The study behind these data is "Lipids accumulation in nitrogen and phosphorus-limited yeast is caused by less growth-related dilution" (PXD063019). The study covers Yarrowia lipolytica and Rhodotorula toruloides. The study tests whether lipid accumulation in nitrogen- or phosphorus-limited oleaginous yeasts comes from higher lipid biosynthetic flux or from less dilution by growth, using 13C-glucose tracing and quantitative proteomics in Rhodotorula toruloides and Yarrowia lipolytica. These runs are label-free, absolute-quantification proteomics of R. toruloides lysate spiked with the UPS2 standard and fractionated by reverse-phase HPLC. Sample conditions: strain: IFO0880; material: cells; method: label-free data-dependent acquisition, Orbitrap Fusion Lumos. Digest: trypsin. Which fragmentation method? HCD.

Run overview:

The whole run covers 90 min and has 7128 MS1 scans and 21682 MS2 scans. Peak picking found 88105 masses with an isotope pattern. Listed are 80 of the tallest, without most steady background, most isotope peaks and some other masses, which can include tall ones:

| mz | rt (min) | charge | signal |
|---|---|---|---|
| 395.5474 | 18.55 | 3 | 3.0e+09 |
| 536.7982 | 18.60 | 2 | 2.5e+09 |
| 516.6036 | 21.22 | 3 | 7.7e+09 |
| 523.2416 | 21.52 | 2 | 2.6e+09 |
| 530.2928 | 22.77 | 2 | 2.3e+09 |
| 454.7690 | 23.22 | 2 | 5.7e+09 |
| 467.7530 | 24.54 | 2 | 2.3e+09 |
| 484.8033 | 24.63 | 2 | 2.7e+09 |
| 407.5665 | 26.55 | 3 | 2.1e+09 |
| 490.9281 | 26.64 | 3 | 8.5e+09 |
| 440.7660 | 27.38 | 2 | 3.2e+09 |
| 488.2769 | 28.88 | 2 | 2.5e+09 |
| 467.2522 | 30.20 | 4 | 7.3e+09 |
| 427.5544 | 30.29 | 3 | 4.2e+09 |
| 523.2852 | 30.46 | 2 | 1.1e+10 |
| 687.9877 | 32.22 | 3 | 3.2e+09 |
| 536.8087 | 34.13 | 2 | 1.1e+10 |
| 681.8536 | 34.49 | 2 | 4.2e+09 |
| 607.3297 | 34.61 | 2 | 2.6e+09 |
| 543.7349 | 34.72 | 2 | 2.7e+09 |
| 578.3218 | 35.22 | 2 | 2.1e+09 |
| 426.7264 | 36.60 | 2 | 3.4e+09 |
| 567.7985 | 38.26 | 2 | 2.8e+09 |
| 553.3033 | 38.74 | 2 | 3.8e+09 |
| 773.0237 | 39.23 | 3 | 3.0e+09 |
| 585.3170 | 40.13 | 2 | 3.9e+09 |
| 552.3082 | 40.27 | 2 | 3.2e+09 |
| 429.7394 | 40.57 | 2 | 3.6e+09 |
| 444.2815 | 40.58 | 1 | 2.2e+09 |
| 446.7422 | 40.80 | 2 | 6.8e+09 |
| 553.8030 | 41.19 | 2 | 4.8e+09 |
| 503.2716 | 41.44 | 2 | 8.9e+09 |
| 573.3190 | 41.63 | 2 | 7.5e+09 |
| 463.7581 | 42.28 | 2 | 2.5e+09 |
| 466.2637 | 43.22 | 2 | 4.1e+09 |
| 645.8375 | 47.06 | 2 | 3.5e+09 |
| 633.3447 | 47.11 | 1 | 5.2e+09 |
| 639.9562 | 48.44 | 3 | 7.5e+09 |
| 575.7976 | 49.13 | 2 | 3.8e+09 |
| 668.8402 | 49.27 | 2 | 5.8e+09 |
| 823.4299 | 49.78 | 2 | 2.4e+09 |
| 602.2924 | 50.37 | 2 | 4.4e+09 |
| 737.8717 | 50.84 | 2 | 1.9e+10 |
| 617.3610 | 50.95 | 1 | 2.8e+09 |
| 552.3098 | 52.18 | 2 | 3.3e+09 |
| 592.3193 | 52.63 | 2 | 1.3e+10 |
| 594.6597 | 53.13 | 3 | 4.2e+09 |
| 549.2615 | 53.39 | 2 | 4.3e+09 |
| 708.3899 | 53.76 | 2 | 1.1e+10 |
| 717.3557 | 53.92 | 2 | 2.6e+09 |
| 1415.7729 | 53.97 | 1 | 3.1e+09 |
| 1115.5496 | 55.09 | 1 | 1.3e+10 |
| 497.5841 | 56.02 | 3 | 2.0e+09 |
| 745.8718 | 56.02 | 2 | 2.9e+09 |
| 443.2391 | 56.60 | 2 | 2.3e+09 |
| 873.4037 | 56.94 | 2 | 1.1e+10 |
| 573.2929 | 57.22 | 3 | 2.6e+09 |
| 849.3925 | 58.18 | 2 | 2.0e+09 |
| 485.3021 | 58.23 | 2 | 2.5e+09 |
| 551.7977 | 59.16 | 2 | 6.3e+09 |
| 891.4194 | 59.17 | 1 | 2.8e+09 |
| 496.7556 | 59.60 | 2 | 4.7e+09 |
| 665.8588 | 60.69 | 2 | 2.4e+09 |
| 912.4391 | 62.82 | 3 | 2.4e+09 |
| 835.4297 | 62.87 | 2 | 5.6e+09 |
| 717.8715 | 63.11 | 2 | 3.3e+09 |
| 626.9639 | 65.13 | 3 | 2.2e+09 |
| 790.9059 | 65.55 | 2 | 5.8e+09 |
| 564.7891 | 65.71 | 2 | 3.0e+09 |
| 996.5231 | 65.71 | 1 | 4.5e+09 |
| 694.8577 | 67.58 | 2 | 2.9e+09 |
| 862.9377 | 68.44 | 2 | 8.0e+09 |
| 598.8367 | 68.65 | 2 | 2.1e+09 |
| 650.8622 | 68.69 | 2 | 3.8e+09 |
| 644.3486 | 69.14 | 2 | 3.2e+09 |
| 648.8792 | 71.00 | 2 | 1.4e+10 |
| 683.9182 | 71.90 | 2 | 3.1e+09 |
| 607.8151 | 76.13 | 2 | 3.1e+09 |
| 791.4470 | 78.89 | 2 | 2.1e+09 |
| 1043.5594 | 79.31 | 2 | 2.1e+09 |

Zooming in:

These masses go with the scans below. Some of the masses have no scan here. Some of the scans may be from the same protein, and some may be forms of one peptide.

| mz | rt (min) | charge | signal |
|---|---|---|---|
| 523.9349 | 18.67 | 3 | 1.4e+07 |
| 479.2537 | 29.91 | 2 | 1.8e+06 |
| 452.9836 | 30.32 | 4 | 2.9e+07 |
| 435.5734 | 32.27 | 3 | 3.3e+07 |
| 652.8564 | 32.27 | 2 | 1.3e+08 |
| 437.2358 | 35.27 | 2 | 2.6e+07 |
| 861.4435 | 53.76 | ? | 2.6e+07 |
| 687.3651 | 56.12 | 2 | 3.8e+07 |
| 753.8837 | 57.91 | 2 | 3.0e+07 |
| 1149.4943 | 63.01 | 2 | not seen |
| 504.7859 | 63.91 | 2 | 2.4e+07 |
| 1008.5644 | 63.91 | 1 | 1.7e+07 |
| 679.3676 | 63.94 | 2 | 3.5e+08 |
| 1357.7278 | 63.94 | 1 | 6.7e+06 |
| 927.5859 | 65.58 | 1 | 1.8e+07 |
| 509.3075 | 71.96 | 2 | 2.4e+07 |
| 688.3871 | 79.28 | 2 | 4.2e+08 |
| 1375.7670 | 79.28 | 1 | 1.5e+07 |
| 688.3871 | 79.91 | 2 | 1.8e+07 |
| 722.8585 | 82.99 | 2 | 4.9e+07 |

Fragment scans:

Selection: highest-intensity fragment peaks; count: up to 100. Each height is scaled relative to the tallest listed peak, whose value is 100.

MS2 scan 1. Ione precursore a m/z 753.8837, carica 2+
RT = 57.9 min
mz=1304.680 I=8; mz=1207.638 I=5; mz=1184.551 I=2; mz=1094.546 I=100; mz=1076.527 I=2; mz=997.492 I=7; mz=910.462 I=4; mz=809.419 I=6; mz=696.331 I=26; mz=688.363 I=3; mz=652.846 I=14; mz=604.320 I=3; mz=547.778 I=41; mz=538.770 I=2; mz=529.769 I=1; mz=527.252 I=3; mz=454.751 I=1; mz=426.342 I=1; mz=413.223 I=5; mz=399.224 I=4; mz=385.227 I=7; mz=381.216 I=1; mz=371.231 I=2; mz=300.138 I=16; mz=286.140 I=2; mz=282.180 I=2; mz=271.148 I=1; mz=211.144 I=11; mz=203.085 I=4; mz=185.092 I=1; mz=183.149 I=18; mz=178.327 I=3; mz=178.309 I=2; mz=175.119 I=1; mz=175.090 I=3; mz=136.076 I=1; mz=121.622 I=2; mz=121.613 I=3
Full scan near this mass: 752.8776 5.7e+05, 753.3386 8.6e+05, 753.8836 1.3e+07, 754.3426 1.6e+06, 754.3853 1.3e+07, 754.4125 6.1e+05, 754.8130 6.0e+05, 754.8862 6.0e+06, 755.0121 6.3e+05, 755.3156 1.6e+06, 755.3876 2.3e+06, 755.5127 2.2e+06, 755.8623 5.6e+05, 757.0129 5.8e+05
Match: MAPLPSTLPSSYSR [99%]
Peak identities: 1094.55 y10, 547.78 y10++, 696.33 y6, 183.15 int. PL-CO, 300.14 b3, 652.85 y12++, 211.14 int. PL, 1304.68 y12, 997.49 y9, 385.23 a4, 809.42 y7, 413.22 b4, 1207.64 y11, 910.46 y8, 203.09 b2, 399.22 int. LPST, 688.36 y13++, 175.09 a2, 604.32 y11++, 538.77 y10-H2O++, 282.18 int. APL, 1076.53 y10-H2O, 286.14 int. PST, 175.12 y1, 185.09 int. PS, 136.08 immonium Y

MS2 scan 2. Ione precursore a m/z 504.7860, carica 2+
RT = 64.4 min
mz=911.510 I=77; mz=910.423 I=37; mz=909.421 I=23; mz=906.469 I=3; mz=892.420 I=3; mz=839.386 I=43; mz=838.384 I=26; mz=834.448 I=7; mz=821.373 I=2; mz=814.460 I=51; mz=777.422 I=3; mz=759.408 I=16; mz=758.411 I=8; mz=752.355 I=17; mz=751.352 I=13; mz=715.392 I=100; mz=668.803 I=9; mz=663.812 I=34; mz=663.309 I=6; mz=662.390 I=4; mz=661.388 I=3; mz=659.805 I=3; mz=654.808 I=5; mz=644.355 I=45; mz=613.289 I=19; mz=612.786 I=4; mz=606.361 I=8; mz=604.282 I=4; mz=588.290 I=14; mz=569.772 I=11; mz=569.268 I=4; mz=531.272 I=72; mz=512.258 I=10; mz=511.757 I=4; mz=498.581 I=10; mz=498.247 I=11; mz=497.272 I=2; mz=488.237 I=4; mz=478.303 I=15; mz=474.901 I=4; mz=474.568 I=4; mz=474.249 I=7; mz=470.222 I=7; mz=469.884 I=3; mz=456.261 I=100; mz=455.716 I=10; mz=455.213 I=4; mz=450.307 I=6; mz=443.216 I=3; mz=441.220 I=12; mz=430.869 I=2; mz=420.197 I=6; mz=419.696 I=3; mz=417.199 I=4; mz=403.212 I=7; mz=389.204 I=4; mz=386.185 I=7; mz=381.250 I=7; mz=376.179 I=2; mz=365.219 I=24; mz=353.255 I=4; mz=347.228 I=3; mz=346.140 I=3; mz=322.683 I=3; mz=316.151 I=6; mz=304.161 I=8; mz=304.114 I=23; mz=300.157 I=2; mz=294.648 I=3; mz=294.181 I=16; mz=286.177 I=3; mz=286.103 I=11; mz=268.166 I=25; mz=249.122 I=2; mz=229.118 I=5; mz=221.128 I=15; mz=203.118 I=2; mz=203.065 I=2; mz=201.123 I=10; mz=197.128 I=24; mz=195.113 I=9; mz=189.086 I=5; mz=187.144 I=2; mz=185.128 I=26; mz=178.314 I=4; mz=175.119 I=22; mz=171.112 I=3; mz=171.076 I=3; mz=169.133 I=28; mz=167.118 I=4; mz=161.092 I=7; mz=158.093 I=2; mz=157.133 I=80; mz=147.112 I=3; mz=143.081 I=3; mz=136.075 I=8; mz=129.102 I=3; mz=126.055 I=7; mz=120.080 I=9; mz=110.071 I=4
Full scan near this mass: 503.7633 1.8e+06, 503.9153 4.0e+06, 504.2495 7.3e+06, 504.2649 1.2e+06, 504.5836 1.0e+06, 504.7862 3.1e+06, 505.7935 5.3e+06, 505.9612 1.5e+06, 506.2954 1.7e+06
Match: PPVAIGAPMR [99%]
Peak identities: 456.26 y9++, 715.39 y7, 157.13 int. AI-CO, 911.51 y9, 531.27 y5, 814.46 y8, 644.36 y6, 169.13 int. PV-CO, 185.13 int. AI, 268.17 int. PVA, 197.13 int. PV, 365.22 b4, 175.12 y1, 294.18 b3, 478.30 b5, 195.11 b2, 606.36 b7, 381.25 int. PVAI, 403.21 y3, 474.25 y4, 386.19 y3-NH3, 834.45 b9, 450.31 a5, 167.12 a2, 171.11 int. VA, 322.68 y6++, 158.09 y1-NH3

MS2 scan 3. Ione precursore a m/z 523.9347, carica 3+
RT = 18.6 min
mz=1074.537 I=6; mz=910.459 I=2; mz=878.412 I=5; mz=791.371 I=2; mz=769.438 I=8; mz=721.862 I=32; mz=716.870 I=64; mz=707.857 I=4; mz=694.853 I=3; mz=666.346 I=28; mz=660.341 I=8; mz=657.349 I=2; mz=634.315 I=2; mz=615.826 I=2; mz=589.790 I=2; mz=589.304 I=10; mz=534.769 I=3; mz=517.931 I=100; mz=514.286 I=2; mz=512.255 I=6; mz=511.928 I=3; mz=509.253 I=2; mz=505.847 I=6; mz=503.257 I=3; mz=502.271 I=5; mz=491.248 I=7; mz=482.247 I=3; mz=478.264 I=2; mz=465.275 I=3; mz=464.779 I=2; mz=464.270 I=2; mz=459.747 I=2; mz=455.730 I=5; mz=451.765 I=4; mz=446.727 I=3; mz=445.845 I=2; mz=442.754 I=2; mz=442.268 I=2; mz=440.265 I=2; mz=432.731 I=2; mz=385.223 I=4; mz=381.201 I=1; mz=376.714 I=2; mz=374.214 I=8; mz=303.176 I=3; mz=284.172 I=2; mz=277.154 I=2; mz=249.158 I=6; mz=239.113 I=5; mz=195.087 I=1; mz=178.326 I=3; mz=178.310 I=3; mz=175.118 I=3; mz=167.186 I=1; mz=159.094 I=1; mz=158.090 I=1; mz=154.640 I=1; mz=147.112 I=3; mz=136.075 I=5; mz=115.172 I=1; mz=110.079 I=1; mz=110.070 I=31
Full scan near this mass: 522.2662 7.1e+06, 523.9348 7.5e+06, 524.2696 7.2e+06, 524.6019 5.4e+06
Match: HTTRPVSMASQAAGR [99%]
Peak identities: 517.93 prec-H2O+++, 716.87 y14++, 110.07 immonium H, 666.35 y13++, 589.30 y6, 660.34 y7, 374.21 y4, 491.25 b9++, 1074.54 y11, 239.11 b2, 502.27 y5, 455.73 b8++, 878.41 y9, 707.86 y14-H2O++, 446.73 b8-H2O++, 482.25 b9-H2O++, 175.12 y1, 303.18 y3, 534.77 b10++, 910.46 b8, 634.32 b12++, 615.83 y12++, 589.79 b11-H2O++, 791.37 y8, 657.35 y13-H2O++, 381.20 b7-H2O++, 158.09 y1-NH3

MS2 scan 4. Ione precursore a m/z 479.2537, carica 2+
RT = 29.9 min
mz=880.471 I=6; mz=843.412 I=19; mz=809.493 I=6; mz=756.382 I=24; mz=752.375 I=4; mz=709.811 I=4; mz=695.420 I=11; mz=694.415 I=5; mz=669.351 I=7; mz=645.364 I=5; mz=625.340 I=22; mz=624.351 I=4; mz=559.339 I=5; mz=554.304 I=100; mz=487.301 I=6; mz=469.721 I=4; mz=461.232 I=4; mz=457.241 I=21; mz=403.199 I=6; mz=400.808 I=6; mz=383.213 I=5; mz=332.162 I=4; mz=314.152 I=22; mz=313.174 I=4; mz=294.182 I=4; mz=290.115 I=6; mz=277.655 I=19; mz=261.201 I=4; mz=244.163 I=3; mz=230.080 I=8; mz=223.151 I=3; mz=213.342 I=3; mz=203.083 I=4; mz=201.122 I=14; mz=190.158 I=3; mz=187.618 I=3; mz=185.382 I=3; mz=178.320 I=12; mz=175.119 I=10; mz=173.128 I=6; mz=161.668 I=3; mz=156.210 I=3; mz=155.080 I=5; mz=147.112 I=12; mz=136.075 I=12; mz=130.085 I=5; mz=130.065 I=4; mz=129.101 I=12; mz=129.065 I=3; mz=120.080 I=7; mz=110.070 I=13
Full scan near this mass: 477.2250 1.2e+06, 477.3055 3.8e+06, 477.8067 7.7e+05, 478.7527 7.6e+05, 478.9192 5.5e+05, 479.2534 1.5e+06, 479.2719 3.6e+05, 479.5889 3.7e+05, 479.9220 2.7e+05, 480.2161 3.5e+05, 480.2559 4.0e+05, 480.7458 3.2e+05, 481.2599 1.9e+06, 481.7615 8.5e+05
Match: LSMAPGPQR with an M+1 precursor [99%]
Peak identities: 554.30 y5, 756.38 y7, 625.34 y6, 314.15 b3-H2O, 277.66 y5++, 843.41 y8, 201.12 b2, 175.12 y1, 403.20 b4, 290.12 int. SMA, 173.13 a2, 155.08 int. PG, 313.17 y6++, 332.16 b3, 203.08 int. MA

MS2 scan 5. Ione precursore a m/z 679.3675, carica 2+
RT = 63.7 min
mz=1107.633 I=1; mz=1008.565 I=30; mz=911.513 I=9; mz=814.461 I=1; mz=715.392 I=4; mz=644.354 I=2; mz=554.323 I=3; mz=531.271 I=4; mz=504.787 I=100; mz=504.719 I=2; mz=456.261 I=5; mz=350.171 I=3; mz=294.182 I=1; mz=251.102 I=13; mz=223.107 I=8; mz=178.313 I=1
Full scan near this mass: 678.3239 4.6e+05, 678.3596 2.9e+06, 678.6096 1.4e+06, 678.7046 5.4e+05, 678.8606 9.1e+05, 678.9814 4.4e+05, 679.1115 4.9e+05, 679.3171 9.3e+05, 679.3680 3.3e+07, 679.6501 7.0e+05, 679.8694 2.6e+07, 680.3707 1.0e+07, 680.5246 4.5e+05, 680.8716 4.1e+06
Relative to scan 2, this peptide measures about 349.16 Da heavier. The two peak together, so the shorter may have broken off the longer in the ion source. The peaks in common include that scan's y5, y6, y7, y8, y9 and y9++.
Match: SYVPPVAIGAPMR [99%]
Peak identities: 504.79 y10++, 1008.57 y10, 251.10 b2, 911.51 y9, 223.11 a2, 456.26 y9++, 715.39 y7, 531.27 y5, 350.17 b3, 554.32 y11++, 644.35 y6, 814.46 y8, 1107.63 y11, 294.18 int. VPP

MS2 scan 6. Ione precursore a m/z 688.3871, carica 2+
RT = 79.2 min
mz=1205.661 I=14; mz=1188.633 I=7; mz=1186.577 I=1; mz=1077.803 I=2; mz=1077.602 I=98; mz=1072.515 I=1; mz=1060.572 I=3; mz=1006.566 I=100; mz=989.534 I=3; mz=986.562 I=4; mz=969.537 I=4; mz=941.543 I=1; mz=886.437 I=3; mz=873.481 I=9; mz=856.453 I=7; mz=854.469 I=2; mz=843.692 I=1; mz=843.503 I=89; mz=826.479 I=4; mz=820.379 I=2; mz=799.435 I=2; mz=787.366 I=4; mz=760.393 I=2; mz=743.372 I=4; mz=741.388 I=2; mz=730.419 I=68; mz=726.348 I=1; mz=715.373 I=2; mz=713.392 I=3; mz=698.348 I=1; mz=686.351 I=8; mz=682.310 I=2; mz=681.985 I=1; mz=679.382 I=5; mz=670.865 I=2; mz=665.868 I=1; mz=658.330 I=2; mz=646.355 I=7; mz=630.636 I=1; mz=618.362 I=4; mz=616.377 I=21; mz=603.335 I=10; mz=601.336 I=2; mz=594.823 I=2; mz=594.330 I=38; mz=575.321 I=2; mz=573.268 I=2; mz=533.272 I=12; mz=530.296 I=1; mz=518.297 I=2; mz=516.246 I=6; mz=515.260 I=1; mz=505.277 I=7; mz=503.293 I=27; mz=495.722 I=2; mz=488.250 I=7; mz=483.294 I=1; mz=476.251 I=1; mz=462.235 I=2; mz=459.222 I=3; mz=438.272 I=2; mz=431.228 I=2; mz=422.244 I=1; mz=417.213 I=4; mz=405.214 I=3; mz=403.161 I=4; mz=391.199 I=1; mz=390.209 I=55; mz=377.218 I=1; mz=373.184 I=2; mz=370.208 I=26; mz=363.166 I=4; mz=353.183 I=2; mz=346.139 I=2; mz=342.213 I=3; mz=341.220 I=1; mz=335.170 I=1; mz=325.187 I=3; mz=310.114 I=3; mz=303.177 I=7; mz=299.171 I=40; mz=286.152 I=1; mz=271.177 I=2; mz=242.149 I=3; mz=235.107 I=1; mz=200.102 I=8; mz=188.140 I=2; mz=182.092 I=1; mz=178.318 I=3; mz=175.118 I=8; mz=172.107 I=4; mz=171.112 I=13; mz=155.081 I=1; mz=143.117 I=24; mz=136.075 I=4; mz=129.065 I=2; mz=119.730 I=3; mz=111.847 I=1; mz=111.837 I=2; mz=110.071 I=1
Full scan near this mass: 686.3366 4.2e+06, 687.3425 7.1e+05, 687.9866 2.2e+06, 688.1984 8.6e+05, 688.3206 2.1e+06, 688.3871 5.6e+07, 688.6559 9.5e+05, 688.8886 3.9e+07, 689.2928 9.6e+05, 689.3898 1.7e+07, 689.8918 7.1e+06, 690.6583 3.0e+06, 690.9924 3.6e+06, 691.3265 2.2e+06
Match: GLQAYLNLISQR [99%]
Peak identities: 1006.57 y8, 1077.60 y9, 843.50 y7, 730.42 y6, 390.21 y3, 299.17 b3, 594.33 y10-H2O++, 503.29 y4, 370.21 b4, 143.12 a2, 616.38 y5, 1205.66 y10, 171.11 b2, 533.27 b5, 603.34 y10++, 873.48 b8, 200.10 int. QA, 175.12 y1, 856.45 b8-NH3, 505.28 a5, 1188.63 y10-NH3, 303.18 y2, 646.36 b6, 516.25 b5-NH3, 679.38 prec-H2O++, 363.17 int. QAY, 986.56 b9, 826.48 y7-NH3, 136.08 immonium Y, 172.11 int. QA-CO, 743.37 b7-NH3, 969.54 b9-NH3, 618.36 a6, 1060.57 y9-NH3, 342.21 a4, 242.15 int. LQ, 989.53 y8-NH3, 713.39 y6-NH3, 373.18 y3-NH3, 271.18 a3, 760.39 b7, 462.24 int. AYLN, 353.18 b4-NH3, 594.82 y10-NH3++, 391.20 int. YLN, 515.26 b5-H2O, 341.22 int. LNL, 476.25 int. LQAY, 530.30 y9-H2O++, 286.15 y2-NH3, 235.11 int. AY

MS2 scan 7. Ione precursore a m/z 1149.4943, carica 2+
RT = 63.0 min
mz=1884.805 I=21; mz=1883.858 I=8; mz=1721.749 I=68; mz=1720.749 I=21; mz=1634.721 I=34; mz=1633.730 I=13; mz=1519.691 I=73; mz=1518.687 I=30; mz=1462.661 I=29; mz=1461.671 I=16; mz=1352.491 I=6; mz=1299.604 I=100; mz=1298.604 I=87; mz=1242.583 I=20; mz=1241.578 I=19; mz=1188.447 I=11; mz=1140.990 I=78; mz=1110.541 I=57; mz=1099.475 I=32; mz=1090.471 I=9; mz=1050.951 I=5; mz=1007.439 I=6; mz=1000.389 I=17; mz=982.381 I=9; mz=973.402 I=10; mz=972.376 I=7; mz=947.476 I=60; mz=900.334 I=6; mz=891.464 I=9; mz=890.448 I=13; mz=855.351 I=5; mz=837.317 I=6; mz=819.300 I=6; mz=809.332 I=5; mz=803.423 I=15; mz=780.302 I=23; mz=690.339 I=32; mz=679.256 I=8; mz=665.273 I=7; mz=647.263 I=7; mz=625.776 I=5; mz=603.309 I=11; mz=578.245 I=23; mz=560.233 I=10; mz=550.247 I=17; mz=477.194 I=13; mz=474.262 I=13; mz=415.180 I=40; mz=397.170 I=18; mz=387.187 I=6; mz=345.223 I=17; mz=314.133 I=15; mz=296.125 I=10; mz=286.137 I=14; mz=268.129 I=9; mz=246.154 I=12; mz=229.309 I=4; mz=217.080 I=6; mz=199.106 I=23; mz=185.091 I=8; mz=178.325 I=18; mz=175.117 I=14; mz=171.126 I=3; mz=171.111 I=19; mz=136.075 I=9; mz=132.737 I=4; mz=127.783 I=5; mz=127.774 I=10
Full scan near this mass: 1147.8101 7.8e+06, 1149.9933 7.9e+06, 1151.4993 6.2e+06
Match: TPSEYSDGYGMYGSLSEEVAR [99%]
Peak identities: 1299.60 y12 iso1, 1298.60 y12, 1140.99 prec-NH3++, 947.48 y9, 1110.54 y10, 415.18 b4, 690.34 y6, 1518.69 y14, 199.11 b2, 780.30 b7, 578.25 b5, 1720.75 y16, 1242.58 y11 iso1, 1241.58 y11, 171.11 a2, 397.17 b4-H2O, 1000.39 b9, 345.22 y3, 550.25 a5, 1461.67 y13, 314.13 int. PSE, 803.42 y7, 286.14 b3, 175.12 y1, 890.45 y8, 474.26 y4, 1633.73 y15, 477.19 int. PSEY, 246.15 y2, 1188.45 b11, 603.31 y5, 560.23 b5-H2O, 296.13 int. PSE-H2O, 136.08 immonium Y, 1090.47 y20-NH3++, 268.13 b3-H2O, 982.38 b9-H2O, 185.09 int. PS, 679.26 int. PSEYSD, 647.26 b6-H2O, 665.27 b6, 217.08 int. SE, 837.32 b8, 819.30 b8-H2O, 387.19 a4, 809.33 a8

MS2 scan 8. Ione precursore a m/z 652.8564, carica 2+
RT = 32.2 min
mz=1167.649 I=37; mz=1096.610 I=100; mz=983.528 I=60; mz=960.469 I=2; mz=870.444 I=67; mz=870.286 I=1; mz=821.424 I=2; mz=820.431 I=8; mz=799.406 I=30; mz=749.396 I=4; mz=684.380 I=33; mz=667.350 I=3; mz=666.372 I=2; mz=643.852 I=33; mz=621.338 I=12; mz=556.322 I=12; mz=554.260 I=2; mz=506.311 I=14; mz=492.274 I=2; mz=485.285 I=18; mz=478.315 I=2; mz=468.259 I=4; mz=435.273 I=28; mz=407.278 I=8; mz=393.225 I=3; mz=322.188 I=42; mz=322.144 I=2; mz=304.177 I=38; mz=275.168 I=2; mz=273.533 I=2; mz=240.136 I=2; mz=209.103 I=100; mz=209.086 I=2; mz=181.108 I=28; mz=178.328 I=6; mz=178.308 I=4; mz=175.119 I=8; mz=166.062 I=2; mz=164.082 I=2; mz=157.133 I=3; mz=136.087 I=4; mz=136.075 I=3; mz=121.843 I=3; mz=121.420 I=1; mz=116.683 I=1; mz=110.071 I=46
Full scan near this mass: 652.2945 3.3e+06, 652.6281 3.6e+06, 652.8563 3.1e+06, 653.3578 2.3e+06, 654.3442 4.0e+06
Match: HALLADQAPAAAR [99%]
Peak identities: 209.10 b2, 1096.61 y11, 870.44 y9, 983.53 y10, 110.07 immonium H, 322.19 b3, 304.18 b3-H2O, 1167.65 y12, 643.85 prec-H2O++, 684.38 y7, 799.41 y8, 181.11 a2, 435.27 b4, 485.29 y5, 506.31 b5, 556.32 y6, 621.34 b6, 820.43 b8, 175.12 y1, 407.28 a4, 468.26 y5-NH3, 749.40 b7, 667.35 y7-NH3, 240.14 int. APA, 478.32 a5

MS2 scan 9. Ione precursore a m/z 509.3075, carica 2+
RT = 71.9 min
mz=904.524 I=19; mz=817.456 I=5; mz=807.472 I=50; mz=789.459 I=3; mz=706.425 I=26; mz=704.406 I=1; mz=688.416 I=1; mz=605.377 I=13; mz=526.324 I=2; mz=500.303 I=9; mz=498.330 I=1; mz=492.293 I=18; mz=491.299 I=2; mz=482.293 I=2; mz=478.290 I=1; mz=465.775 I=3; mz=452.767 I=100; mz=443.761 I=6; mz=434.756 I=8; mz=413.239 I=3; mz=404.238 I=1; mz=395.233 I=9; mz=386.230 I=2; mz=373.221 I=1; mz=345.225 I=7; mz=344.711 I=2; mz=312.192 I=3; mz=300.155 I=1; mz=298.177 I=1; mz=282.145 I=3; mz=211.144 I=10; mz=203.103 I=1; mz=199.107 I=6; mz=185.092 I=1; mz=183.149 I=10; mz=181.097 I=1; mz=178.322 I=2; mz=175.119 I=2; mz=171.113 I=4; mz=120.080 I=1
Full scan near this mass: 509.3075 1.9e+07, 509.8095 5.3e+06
Match: LPTTLFGIR [99%]
Peak identities: 452.77 y8++, 807.47 y7, 706.43 y6, 904.52 y8, 492.29 y4, 605.38 y5, 183.15 a2, 211.14 b2, 500.30 prec-H2O++, 395.23 b4-H2O, 345.23 y3, 443.76 y8-H2O++, 199.11 int. PT, 171.11 int. GI, 312.19 b3, 413.24 b4, 789.46 y7-H2O, 282.15 int. PTT-H2O, 175.12 y1, 526.32 b5, 344.71 y6-H2O++, 300.16 int. PTT, 688.42 y6-H2O, 498.33 a5, 404.24 y7++, 181.10 int. PT-H2O, 185.09 int. TT-H2O, 203.10 int. TT, 120.08 immonium F

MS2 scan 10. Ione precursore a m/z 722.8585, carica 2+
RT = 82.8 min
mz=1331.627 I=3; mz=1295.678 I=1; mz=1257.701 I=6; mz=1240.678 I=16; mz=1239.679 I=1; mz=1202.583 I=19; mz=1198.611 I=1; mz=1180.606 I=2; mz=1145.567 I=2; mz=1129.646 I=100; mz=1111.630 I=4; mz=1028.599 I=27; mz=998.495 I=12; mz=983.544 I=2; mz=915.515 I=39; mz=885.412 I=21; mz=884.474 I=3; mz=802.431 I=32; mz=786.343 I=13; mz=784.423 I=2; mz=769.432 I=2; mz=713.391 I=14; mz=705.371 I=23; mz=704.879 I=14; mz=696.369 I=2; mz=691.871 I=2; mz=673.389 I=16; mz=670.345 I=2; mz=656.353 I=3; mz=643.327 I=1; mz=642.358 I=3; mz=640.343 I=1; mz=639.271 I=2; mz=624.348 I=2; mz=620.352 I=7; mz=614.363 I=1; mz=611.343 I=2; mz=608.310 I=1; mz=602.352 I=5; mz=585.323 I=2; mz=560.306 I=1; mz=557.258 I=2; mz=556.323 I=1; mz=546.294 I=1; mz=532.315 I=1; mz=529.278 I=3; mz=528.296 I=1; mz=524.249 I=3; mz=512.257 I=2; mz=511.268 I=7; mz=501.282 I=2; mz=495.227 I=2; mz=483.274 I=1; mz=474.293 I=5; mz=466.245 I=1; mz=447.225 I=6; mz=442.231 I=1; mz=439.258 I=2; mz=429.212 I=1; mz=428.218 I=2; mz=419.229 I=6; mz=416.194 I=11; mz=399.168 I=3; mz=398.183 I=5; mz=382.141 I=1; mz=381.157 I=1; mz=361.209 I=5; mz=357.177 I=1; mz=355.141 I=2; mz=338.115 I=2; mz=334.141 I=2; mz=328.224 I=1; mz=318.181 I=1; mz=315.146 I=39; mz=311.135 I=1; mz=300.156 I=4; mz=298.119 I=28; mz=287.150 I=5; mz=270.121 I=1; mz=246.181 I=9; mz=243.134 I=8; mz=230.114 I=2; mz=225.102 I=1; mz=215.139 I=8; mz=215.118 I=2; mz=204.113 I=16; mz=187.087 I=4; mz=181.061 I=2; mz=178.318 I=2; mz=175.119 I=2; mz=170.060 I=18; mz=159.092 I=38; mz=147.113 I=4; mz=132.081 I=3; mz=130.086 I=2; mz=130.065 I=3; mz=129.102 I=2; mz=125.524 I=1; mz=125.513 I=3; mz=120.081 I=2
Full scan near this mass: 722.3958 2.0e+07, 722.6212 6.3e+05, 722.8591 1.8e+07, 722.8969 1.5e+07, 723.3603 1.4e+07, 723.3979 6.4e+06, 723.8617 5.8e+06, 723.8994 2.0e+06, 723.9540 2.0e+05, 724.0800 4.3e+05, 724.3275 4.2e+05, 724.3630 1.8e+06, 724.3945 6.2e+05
Match: IEGFIVFDYADR [99%]
Peak identities: 885.41 y7, 1202.58 y10, 786.34 y6, 998.50 y8, 215.14 a2, 243.13 b2, 419.23 a4, 447.23 b4, 300.16 b3, 1331.63 y11, 524.25 y4, 1145.57 y9, 639.27 y5, 175.12 y1, 120.08 immonium F, 532.32 a5, 560.31 b5, 429.21 b4-H2O
Likely co-fragmented peptide: WQTLIEAQLDVK, 2+, precursor 722.40. Ions: 147.11 y1, 246.18 y2, 315.15 b2, 361.21 y3, 416.19 b3, 474.29 y4, 529.28 b4, 602.35 y5, 642.36 b5, 673.39 y6, 802.43 y7, 915.52 y8, 1028.60 y9, 1129.65 y10, 1198.61 b10, 1257.70 y11

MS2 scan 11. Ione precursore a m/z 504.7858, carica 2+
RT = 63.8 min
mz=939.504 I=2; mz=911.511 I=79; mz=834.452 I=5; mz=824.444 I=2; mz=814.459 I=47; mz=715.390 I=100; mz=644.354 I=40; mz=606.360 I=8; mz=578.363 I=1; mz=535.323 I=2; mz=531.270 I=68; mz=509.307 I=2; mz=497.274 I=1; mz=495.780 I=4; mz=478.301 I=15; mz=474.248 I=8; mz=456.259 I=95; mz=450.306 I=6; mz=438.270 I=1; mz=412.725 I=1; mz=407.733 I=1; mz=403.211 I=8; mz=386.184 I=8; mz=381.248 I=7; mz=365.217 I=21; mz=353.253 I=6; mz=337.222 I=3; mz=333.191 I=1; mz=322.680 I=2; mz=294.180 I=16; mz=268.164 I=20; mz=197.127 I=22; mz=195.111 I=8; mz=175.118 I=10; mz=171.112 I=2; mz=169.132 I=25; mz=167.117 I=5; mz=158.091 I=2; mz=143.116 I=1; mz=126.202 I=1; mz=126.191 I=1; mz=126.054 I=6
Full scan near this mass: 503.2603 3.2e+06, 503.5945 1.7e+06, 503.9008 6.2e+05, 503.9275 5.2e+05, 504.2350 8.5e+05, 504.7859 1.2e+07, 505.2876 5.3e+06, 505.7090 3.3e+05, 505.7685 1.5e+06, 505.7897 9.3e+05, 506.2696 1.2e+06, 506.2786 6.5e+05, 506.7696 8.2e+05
The same precursor as scan 2. The peaks in common include scan 2's y4, y5, y6, y6++, y7, y8, y9 and y9++.
Match: PPVAIGAPMR [99%]
Peak identities: 715.39 y7, 456.26 y9++, 911.51 y9, 531.27 y5, 814.46 y8, 644.35 y6, 169.13 int. PV-CO, 197.13 int. PV, 365.22 b4, 268.16 int. PVA, 294.18 b3, 478.30 b5, 175.12 y1, 606.36 b7, 195.11 b2, 403.21 y3, 474.25 y4, 386.18 y3-NH3, 381.25 int. PVAI, 450.31 a5, 834.45 b9, 167.12 a2, 495.78 prec-H2O++, 337.22 a4, 535.32 b6, 171.11 int. VA, 509.31 int. PVAIGA, 322.68 y6++, 158.09 y1-NH3, 578.36 a7, 143.12 int. VA-CO, 407.73 y8++, 438.27 int. PVAIG

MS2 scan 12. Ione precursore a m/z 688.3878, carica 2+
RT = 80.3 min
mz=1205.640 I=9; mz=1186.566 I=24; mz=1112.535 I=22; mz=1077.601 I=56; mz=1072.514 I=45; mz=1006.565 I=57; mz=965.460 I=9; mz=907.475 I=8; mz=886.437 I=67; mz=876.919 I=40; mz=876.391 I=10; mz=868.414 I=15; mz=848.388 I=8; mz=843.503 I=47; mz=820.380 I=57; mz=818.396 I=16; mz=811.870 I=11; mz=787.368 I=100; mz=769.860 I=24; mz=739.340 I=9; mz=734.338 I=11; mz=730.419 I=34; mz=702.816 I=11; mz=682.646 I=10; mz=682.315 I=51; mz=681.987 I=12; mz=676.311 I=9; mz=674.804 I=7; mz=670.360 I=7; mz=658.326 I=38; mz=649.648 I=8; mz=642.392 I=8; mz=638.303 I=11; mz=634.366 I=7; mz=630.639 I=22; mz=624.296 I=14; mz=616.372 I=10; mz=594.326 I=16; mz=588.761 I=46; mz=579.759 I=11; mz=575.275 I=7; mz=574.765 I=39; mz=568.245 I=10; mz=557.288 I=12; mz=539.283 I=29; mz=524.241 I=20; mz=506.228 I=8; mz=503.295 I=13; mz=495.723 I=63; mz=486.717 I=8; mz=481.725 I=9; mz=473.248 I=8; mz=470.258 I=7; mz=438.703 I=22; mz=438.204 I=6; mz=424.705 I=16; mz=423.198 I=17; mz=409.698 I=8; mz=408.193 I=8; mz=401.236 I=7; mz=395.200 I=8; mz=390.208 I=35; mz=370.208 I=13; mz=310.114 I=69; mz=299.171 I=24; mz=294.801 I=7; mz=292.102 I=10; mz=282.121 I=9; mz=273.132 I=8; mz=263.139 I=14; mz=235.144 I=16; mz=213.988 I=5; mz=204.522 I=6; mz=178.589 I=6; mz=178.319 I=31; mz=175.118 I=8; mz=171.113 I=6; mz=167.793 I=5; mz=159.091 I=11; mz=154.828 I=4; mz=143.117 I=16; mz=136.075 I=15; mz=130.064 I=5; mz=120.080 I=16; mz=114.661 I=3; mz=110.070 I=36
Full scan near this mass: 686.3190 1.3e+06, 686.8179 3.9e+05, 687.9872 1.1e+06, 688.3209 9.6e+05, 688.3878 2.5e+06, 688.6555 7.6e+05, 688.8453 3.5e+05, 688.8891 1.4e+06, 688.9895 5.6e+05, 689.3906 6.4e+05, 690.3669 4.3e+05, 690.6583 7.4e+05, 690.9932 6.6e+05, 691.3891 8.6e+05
Same precursor as scan 6. The peaks in common include that scan's y1, y3, y4, y5, y6, y7, y8 and y9.
Match: GLQAYLNLISQR [99%]
Peak identities: 1006.57 y8, 1077.60 y9, 843.50 y7, 390.21 y3, 730.42 y6, 299.17 b3, 594.33 y10-H2O++, 143.12 a2, 136.08 immonium Y, 503.30 y4, 370.21 b4, 616.37 y5, 175.12 y1, 171.11 b2
Likely co-fragmented peptide: DGHLTASGHNWVEGQGSGPR, 3+, precursor 687.99. Ions: 310.11 b3, 423.20 b4, 473.25 y5, 524.24 b5, 658.33 y7, 682.32 b7, 739.34 b8, 787.37 y8, 876.39 b9, 886.44 y9, 1072.51 y10

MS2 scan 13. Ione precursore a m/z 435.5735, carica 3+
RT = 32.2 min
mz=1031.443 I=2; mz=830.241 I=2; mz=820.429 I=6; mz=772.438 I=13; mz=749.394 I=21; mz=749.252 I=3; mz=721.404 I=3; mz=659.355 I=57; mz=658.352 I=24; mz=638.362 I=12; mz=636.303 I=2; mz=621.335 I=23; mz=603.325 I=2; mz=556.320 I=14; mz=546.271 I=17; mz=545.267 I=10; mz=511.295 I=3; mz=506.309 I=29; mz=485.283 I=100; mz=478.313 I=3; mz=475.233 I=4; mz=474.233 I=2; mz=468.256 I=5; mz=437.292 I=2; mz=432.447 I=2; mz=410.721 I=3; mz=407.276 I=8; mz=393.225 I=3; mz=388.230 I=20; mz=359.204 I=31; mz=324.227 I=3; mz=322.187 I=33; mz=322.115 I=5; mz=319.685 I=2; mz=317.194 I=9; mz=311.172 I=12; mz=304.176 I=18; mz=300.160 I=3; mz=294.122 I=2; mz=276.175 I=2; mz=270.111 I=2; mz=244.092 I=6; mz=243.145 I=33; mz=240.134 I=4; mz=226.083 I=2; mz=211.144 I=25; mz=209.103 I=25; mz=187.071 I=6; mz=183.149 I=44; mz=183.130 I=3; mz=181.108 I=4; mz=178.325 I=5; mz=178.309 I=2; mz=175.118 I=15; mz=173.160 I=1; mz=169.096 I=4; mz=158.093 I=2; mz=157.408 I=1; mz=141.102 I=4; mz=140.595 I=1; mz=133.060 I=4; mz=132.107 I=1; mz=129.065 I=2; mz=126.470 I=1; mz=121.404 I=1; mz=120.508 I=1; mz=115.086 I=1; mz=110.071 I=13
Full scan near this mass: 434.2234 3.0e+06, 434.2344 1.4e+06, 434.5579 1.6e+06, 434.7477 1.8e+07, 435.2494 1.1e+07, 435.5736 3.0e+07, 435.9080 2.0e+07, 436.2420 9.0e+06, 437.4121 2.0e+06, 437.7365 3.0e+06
Same neutral mass as scan 8, at another charge and at about the same time. Recurring here: scan 8's b3, b5, b6, b7, b8, y1, y5 and y6.
Match: HALLADQAPAAAR [99%]
Peak identities: 485.28 y5, 243.15 y5++, 322.19 b3, 506.31 b5, 209.10 b2, 621.34 b6, 749.39 b7, 388.23 y4, 304.18 b3-H2O, 175.12 y1, 556.32 y6, 110.07 immonium H, 311.17 b6++, 317.19 y3, 820.43 b8, 244.09 int. DQ, 187.07 int. AD, 468.26 y5-NH3, 181.11 a2, 141.10 int. AP-CO, 240.13 int. APA, 169.10 int. AP, 721.40 a7, 478.31 a5, 410.72 b8++, 158.09 y1-NH3, 603.33 b6-H2O

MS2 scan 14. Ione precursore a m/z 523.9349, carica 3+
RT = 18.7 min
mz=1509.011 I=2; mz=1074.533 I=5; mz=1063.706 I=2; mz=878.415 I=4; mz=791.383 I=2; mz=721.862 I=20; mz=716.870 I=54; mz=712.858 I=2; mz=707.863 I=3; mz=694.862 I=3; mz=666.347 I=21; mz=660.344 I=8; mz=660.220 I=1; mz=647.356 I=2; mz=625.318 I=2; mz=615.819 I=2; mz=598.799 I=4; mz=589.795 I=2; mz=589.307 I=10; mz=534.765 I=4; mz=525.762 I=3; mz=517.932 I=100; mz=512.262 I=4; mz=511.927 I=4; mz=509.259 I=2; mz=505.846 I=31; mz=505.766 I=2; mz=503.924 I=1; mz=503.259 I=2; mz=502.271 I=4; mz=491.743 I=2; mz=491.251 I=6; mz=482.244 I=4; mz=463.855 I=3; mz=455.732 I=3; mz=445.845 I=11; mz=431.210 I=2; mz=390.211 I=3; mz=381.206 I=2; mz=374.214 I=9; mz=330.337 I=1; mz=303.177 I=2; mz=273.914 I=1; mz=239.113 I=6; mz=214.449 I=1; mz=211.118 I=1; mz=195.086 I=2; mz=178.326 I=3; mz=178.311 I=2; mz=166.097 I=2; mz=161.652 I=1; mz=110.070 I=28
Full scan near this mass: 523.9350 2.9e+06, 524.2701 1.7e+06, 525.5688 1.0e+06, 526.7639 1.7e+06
Same precursor as scan 3 and at about the same time. Shared peaks include scan 3's y6, y7, y8, y9, y11, y12++, y13++ and y14++.
Match: HTTRPVSMASQAAGR [99%]
Peak identities: 517.93 prec-H2O+++, 716.87 y14++, 110.07 immonium H, 666.35 y13++, 589.31 y6, 374.21 y4, 660.34 y7, 491.25 b9++, 239.11 b2, 1074.53 y11, 502.27 y5, 534.77 b10++, 482.24 b9-H2O++, 878.42 y9, 598.80 b11++, 455.73 b8++, 707.86 y14-H2O++, 390.21 b7++, 525.76 b10-H2O++, 791.38 y8, 303.18 y3, 615.82 y12++, 381.21 b7-H2O++, 589.80 b11-H2O++, 211.12 a2

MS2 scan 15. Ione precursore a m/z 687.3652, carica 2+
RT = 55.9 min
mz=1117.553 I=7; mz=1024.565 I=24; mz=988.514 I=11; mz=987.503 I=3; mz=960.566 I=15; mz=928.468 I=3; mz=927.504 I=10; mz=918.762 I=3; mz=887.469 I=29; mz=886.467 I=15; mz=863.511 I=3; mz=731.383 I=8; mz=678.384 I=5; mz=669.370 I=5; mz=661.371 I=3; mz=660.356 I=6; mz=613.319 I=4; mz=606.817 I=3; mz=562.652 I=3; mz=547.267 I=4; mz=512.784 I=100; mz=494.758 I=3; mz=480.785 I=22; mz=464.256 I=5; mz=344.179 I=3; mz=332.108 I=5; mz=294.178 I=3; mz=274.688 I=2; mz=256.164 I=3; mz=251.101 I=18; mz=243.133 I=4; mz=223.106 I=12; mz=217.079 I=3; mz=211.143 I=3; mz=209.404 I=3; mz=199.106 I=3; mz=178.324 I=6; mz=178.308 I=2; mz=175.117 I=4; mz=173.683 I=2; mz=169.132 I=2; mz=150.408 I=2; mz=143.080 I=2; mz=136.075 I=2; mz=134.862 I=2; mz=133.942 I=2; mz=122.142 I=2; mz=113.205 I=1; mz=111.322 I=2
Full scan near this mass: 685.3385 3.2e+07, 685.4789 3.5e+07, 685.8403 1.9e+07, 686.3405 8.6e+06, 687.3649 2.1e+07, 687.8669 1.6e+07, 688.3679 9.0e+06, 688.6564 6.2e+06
Against scan 5, this peptide measures about 16.00 Da heavier. Shared peaks include scan 5's b2. Shifted by that mass, divided by the ion's charge: that scan's y5 to 547.27, y6 to 660.36, y7 to 731.38, y9 to 927.50, y9++ to 464.26.
Match: SYVPPVAIGAPM[+15.9949]R [99%]
Peak identities: 512.78 y10++, 1024.57 y10, 480.79 y10-CH4SO++, 251.10 b2, 960.57 y10-CH4SO, 223.11 a2, 927.50 y9, 731.38 y7, 660.36 y6, 464.26 y9++, 175.12 y1, 547.27 y5, 294.18 int. VPP, 863.51 y9-CH4SO, 136.08 immonium Y

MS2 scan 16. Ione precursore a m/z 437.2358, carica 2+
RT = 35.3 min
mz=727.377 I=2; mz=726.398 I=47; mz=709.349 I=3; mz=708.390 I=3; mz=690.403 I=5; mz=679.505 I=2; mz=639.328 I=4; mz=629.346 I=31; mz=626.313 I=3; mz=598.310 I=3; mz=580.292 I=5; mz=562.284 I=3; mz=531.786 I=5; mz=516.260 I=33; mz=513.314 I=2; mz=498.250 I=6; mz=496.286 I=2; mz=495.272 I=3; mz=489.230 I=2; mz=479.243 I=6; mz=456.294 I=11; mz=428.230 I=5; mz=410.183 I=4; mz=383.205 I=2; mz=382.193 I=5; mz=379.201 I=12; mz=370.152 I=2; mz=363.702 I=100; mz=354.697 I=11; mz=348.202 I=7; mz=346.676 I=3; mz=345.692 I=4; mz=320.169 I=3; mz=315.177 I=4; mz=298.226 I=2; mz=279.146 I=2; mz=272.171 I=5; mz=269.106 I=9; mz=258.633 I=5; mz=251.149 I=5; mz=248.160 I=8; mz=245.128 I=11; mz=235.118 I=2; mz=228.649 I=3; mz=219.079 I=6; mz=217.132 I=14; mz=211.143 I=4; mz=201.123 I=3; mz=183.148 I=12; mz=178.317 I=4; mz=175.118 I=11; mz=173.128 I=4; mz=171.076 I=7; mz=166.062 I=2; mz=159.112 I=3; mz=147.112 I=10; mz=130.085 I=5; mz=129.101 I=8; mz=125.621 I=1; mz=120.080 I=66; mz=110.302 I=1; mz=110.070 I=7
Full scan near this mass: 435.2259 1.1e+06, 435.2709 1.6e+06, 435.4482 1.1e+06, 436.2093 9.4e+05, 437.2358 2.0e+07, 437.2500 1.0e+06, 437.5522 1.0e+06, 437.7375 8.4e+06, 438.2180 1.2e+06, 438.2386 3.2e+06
Match: FPIHMTK [99%]
Peak identities: 363.70 y6++, 120.08 immonium F, 726.40 y6, 516.26 y4, 629.35 y5, 217.13 a2, 379.20 y3, 183.15 int. PI-CO, 354.70 y6-H2O++, 245.13 b2, 147.11 y1, 269.11 int. HM, 129.10 y1-H2O, 248.16 y2, 110.07 immonium H, 348.20 int. PIH, 479.24 int. PIHM, 498.25 y4-H2O, 428.23 prec-H2O++, 382.19 int. IHM, 130.09 y1-NH3, 251.15 int. IH, 258.63 y4++, 580.29 int. PIHMT, 211.14 int. PI, 315.18 y5++, 709.35 b6-H2O, 708.39 y6-H2O, 626.31 b5, 495.27 b4, 370.15 int. HMT
Likely co-fragmented peptide: PREIQTVETPHPAIR, 4+, precursor 436.74. Ions: 175.12 y1, 383.21 b3, 456.29 y4, 496.29 b4, 690.40 y6

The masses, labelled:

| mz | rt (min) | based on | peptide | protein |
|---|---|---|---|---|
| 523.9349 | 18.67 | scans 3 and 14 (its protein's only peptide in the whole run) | HTTRPVSMASQAAGR | Fibrocystin-L-like protein (A0A2T0AAD3) (rests on one peptide) |
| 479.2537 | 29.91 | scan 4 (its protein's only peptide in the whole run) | LSMAPGPQR with an M+1 precursor | chitin synthase (A0A2T0A844) (rests on one peptide) |
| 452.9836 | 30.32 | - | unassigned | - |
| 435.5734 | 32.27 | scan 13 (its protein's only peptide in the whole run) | HALLADQAPAAAR | Ribosome biogenesis protein NOP53 (A0A0K3CAE7) (rests on one peptide) |
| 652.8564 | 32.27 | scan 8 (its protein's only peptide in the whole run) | HALLADQAPAAAR | Ribosome biogenesis protein NOP53 (A0A0K3CAE7) (rests on one peptide) |
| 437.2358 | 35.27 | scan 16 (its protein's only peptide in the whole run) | FPIHMTK | Extracellular metalloproteinase (A0A0K3C9K7) (rests on one peptide) |
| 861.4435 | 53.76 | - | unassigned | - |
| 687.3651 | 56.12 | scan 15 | SYVPPVAIGAPM[+15.9949]R | Enoyl reductase (ER) domain-containing protein (A0A2T0AD63) |
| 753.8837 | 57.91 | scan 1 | MAPLPSTLPSSYSR | Enoyl reductase (ER) domain-containing protein (A0A2T0AD63) |
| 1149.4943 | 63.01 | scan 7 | TPSEYSDGYGMYGSLSEEVAR | BY PROTMAP: gi|472583813|gb|EMS21437.1| carnitine O-acetyltransferase [Rhodosporidium toruloides NP11] gi|647402230|emb|CDR48512.1| RHTO0S18e01684g1_1 [Rhodosporidium toruloides] (A0A0K3C9K2) |
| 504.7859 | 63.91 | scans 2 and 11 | PPVAIGAPMR | Enoyl reductase (ER) domain-containing protein (A0A2T0AD63) |
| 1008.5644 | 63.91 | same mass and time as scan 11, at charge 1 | PPVAIGAPMR | Enoyl reductase (ER) domain-containing protein (A0A2T0AD63) |
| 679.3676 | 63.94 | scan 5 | SYVPPVAIGAPMR | Enoyl reductase (ER) domain-containing protein (A0A2T0AD63) |
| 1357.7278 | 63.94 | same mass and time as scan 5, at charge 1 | SYVPPVAIGAPMR | Enoyl reductase (ER) domain-containing protein (A0A2T0AD63) |
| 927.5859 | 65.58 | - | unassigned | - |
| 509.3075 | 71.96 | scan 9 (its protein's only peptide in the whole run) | LPTTLFGIR | Rho-GAP domain-containing protein (A0A0K3CJ88) (rests on one peptide) |
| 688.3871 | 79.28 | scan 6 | GLQAYLNLISQR | Enoyl reductase (ER) domain-containing protein (A0A2T0AD63) |
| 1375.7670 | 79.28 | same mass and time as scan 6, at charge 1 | GLQAYLNLISQR | Enoyl reductase (ER) domain-containing protein (A0A2T0AD63) |
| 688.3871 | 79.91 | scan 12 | GLQAYLNLISQR | Enoyl reductase (ER) domain-containing protein (A0A2T0AD63) |
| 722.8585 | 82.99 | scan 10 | IEGFIVFDYADR | Enoyl reductase (ER) domain-containing protein (A0A2T0AD63) |

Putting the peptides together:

- Scans 1, 2, 5, 6, 10, 11, 12 and 15: 5 peptides of Enoyl reductase (ER) domain-containing protein (AAT19DRAFT_12971, A0A2T0AD63). These scans cover residues 73-86, 148-160, 360-371 and 374-385 of its 442 residues.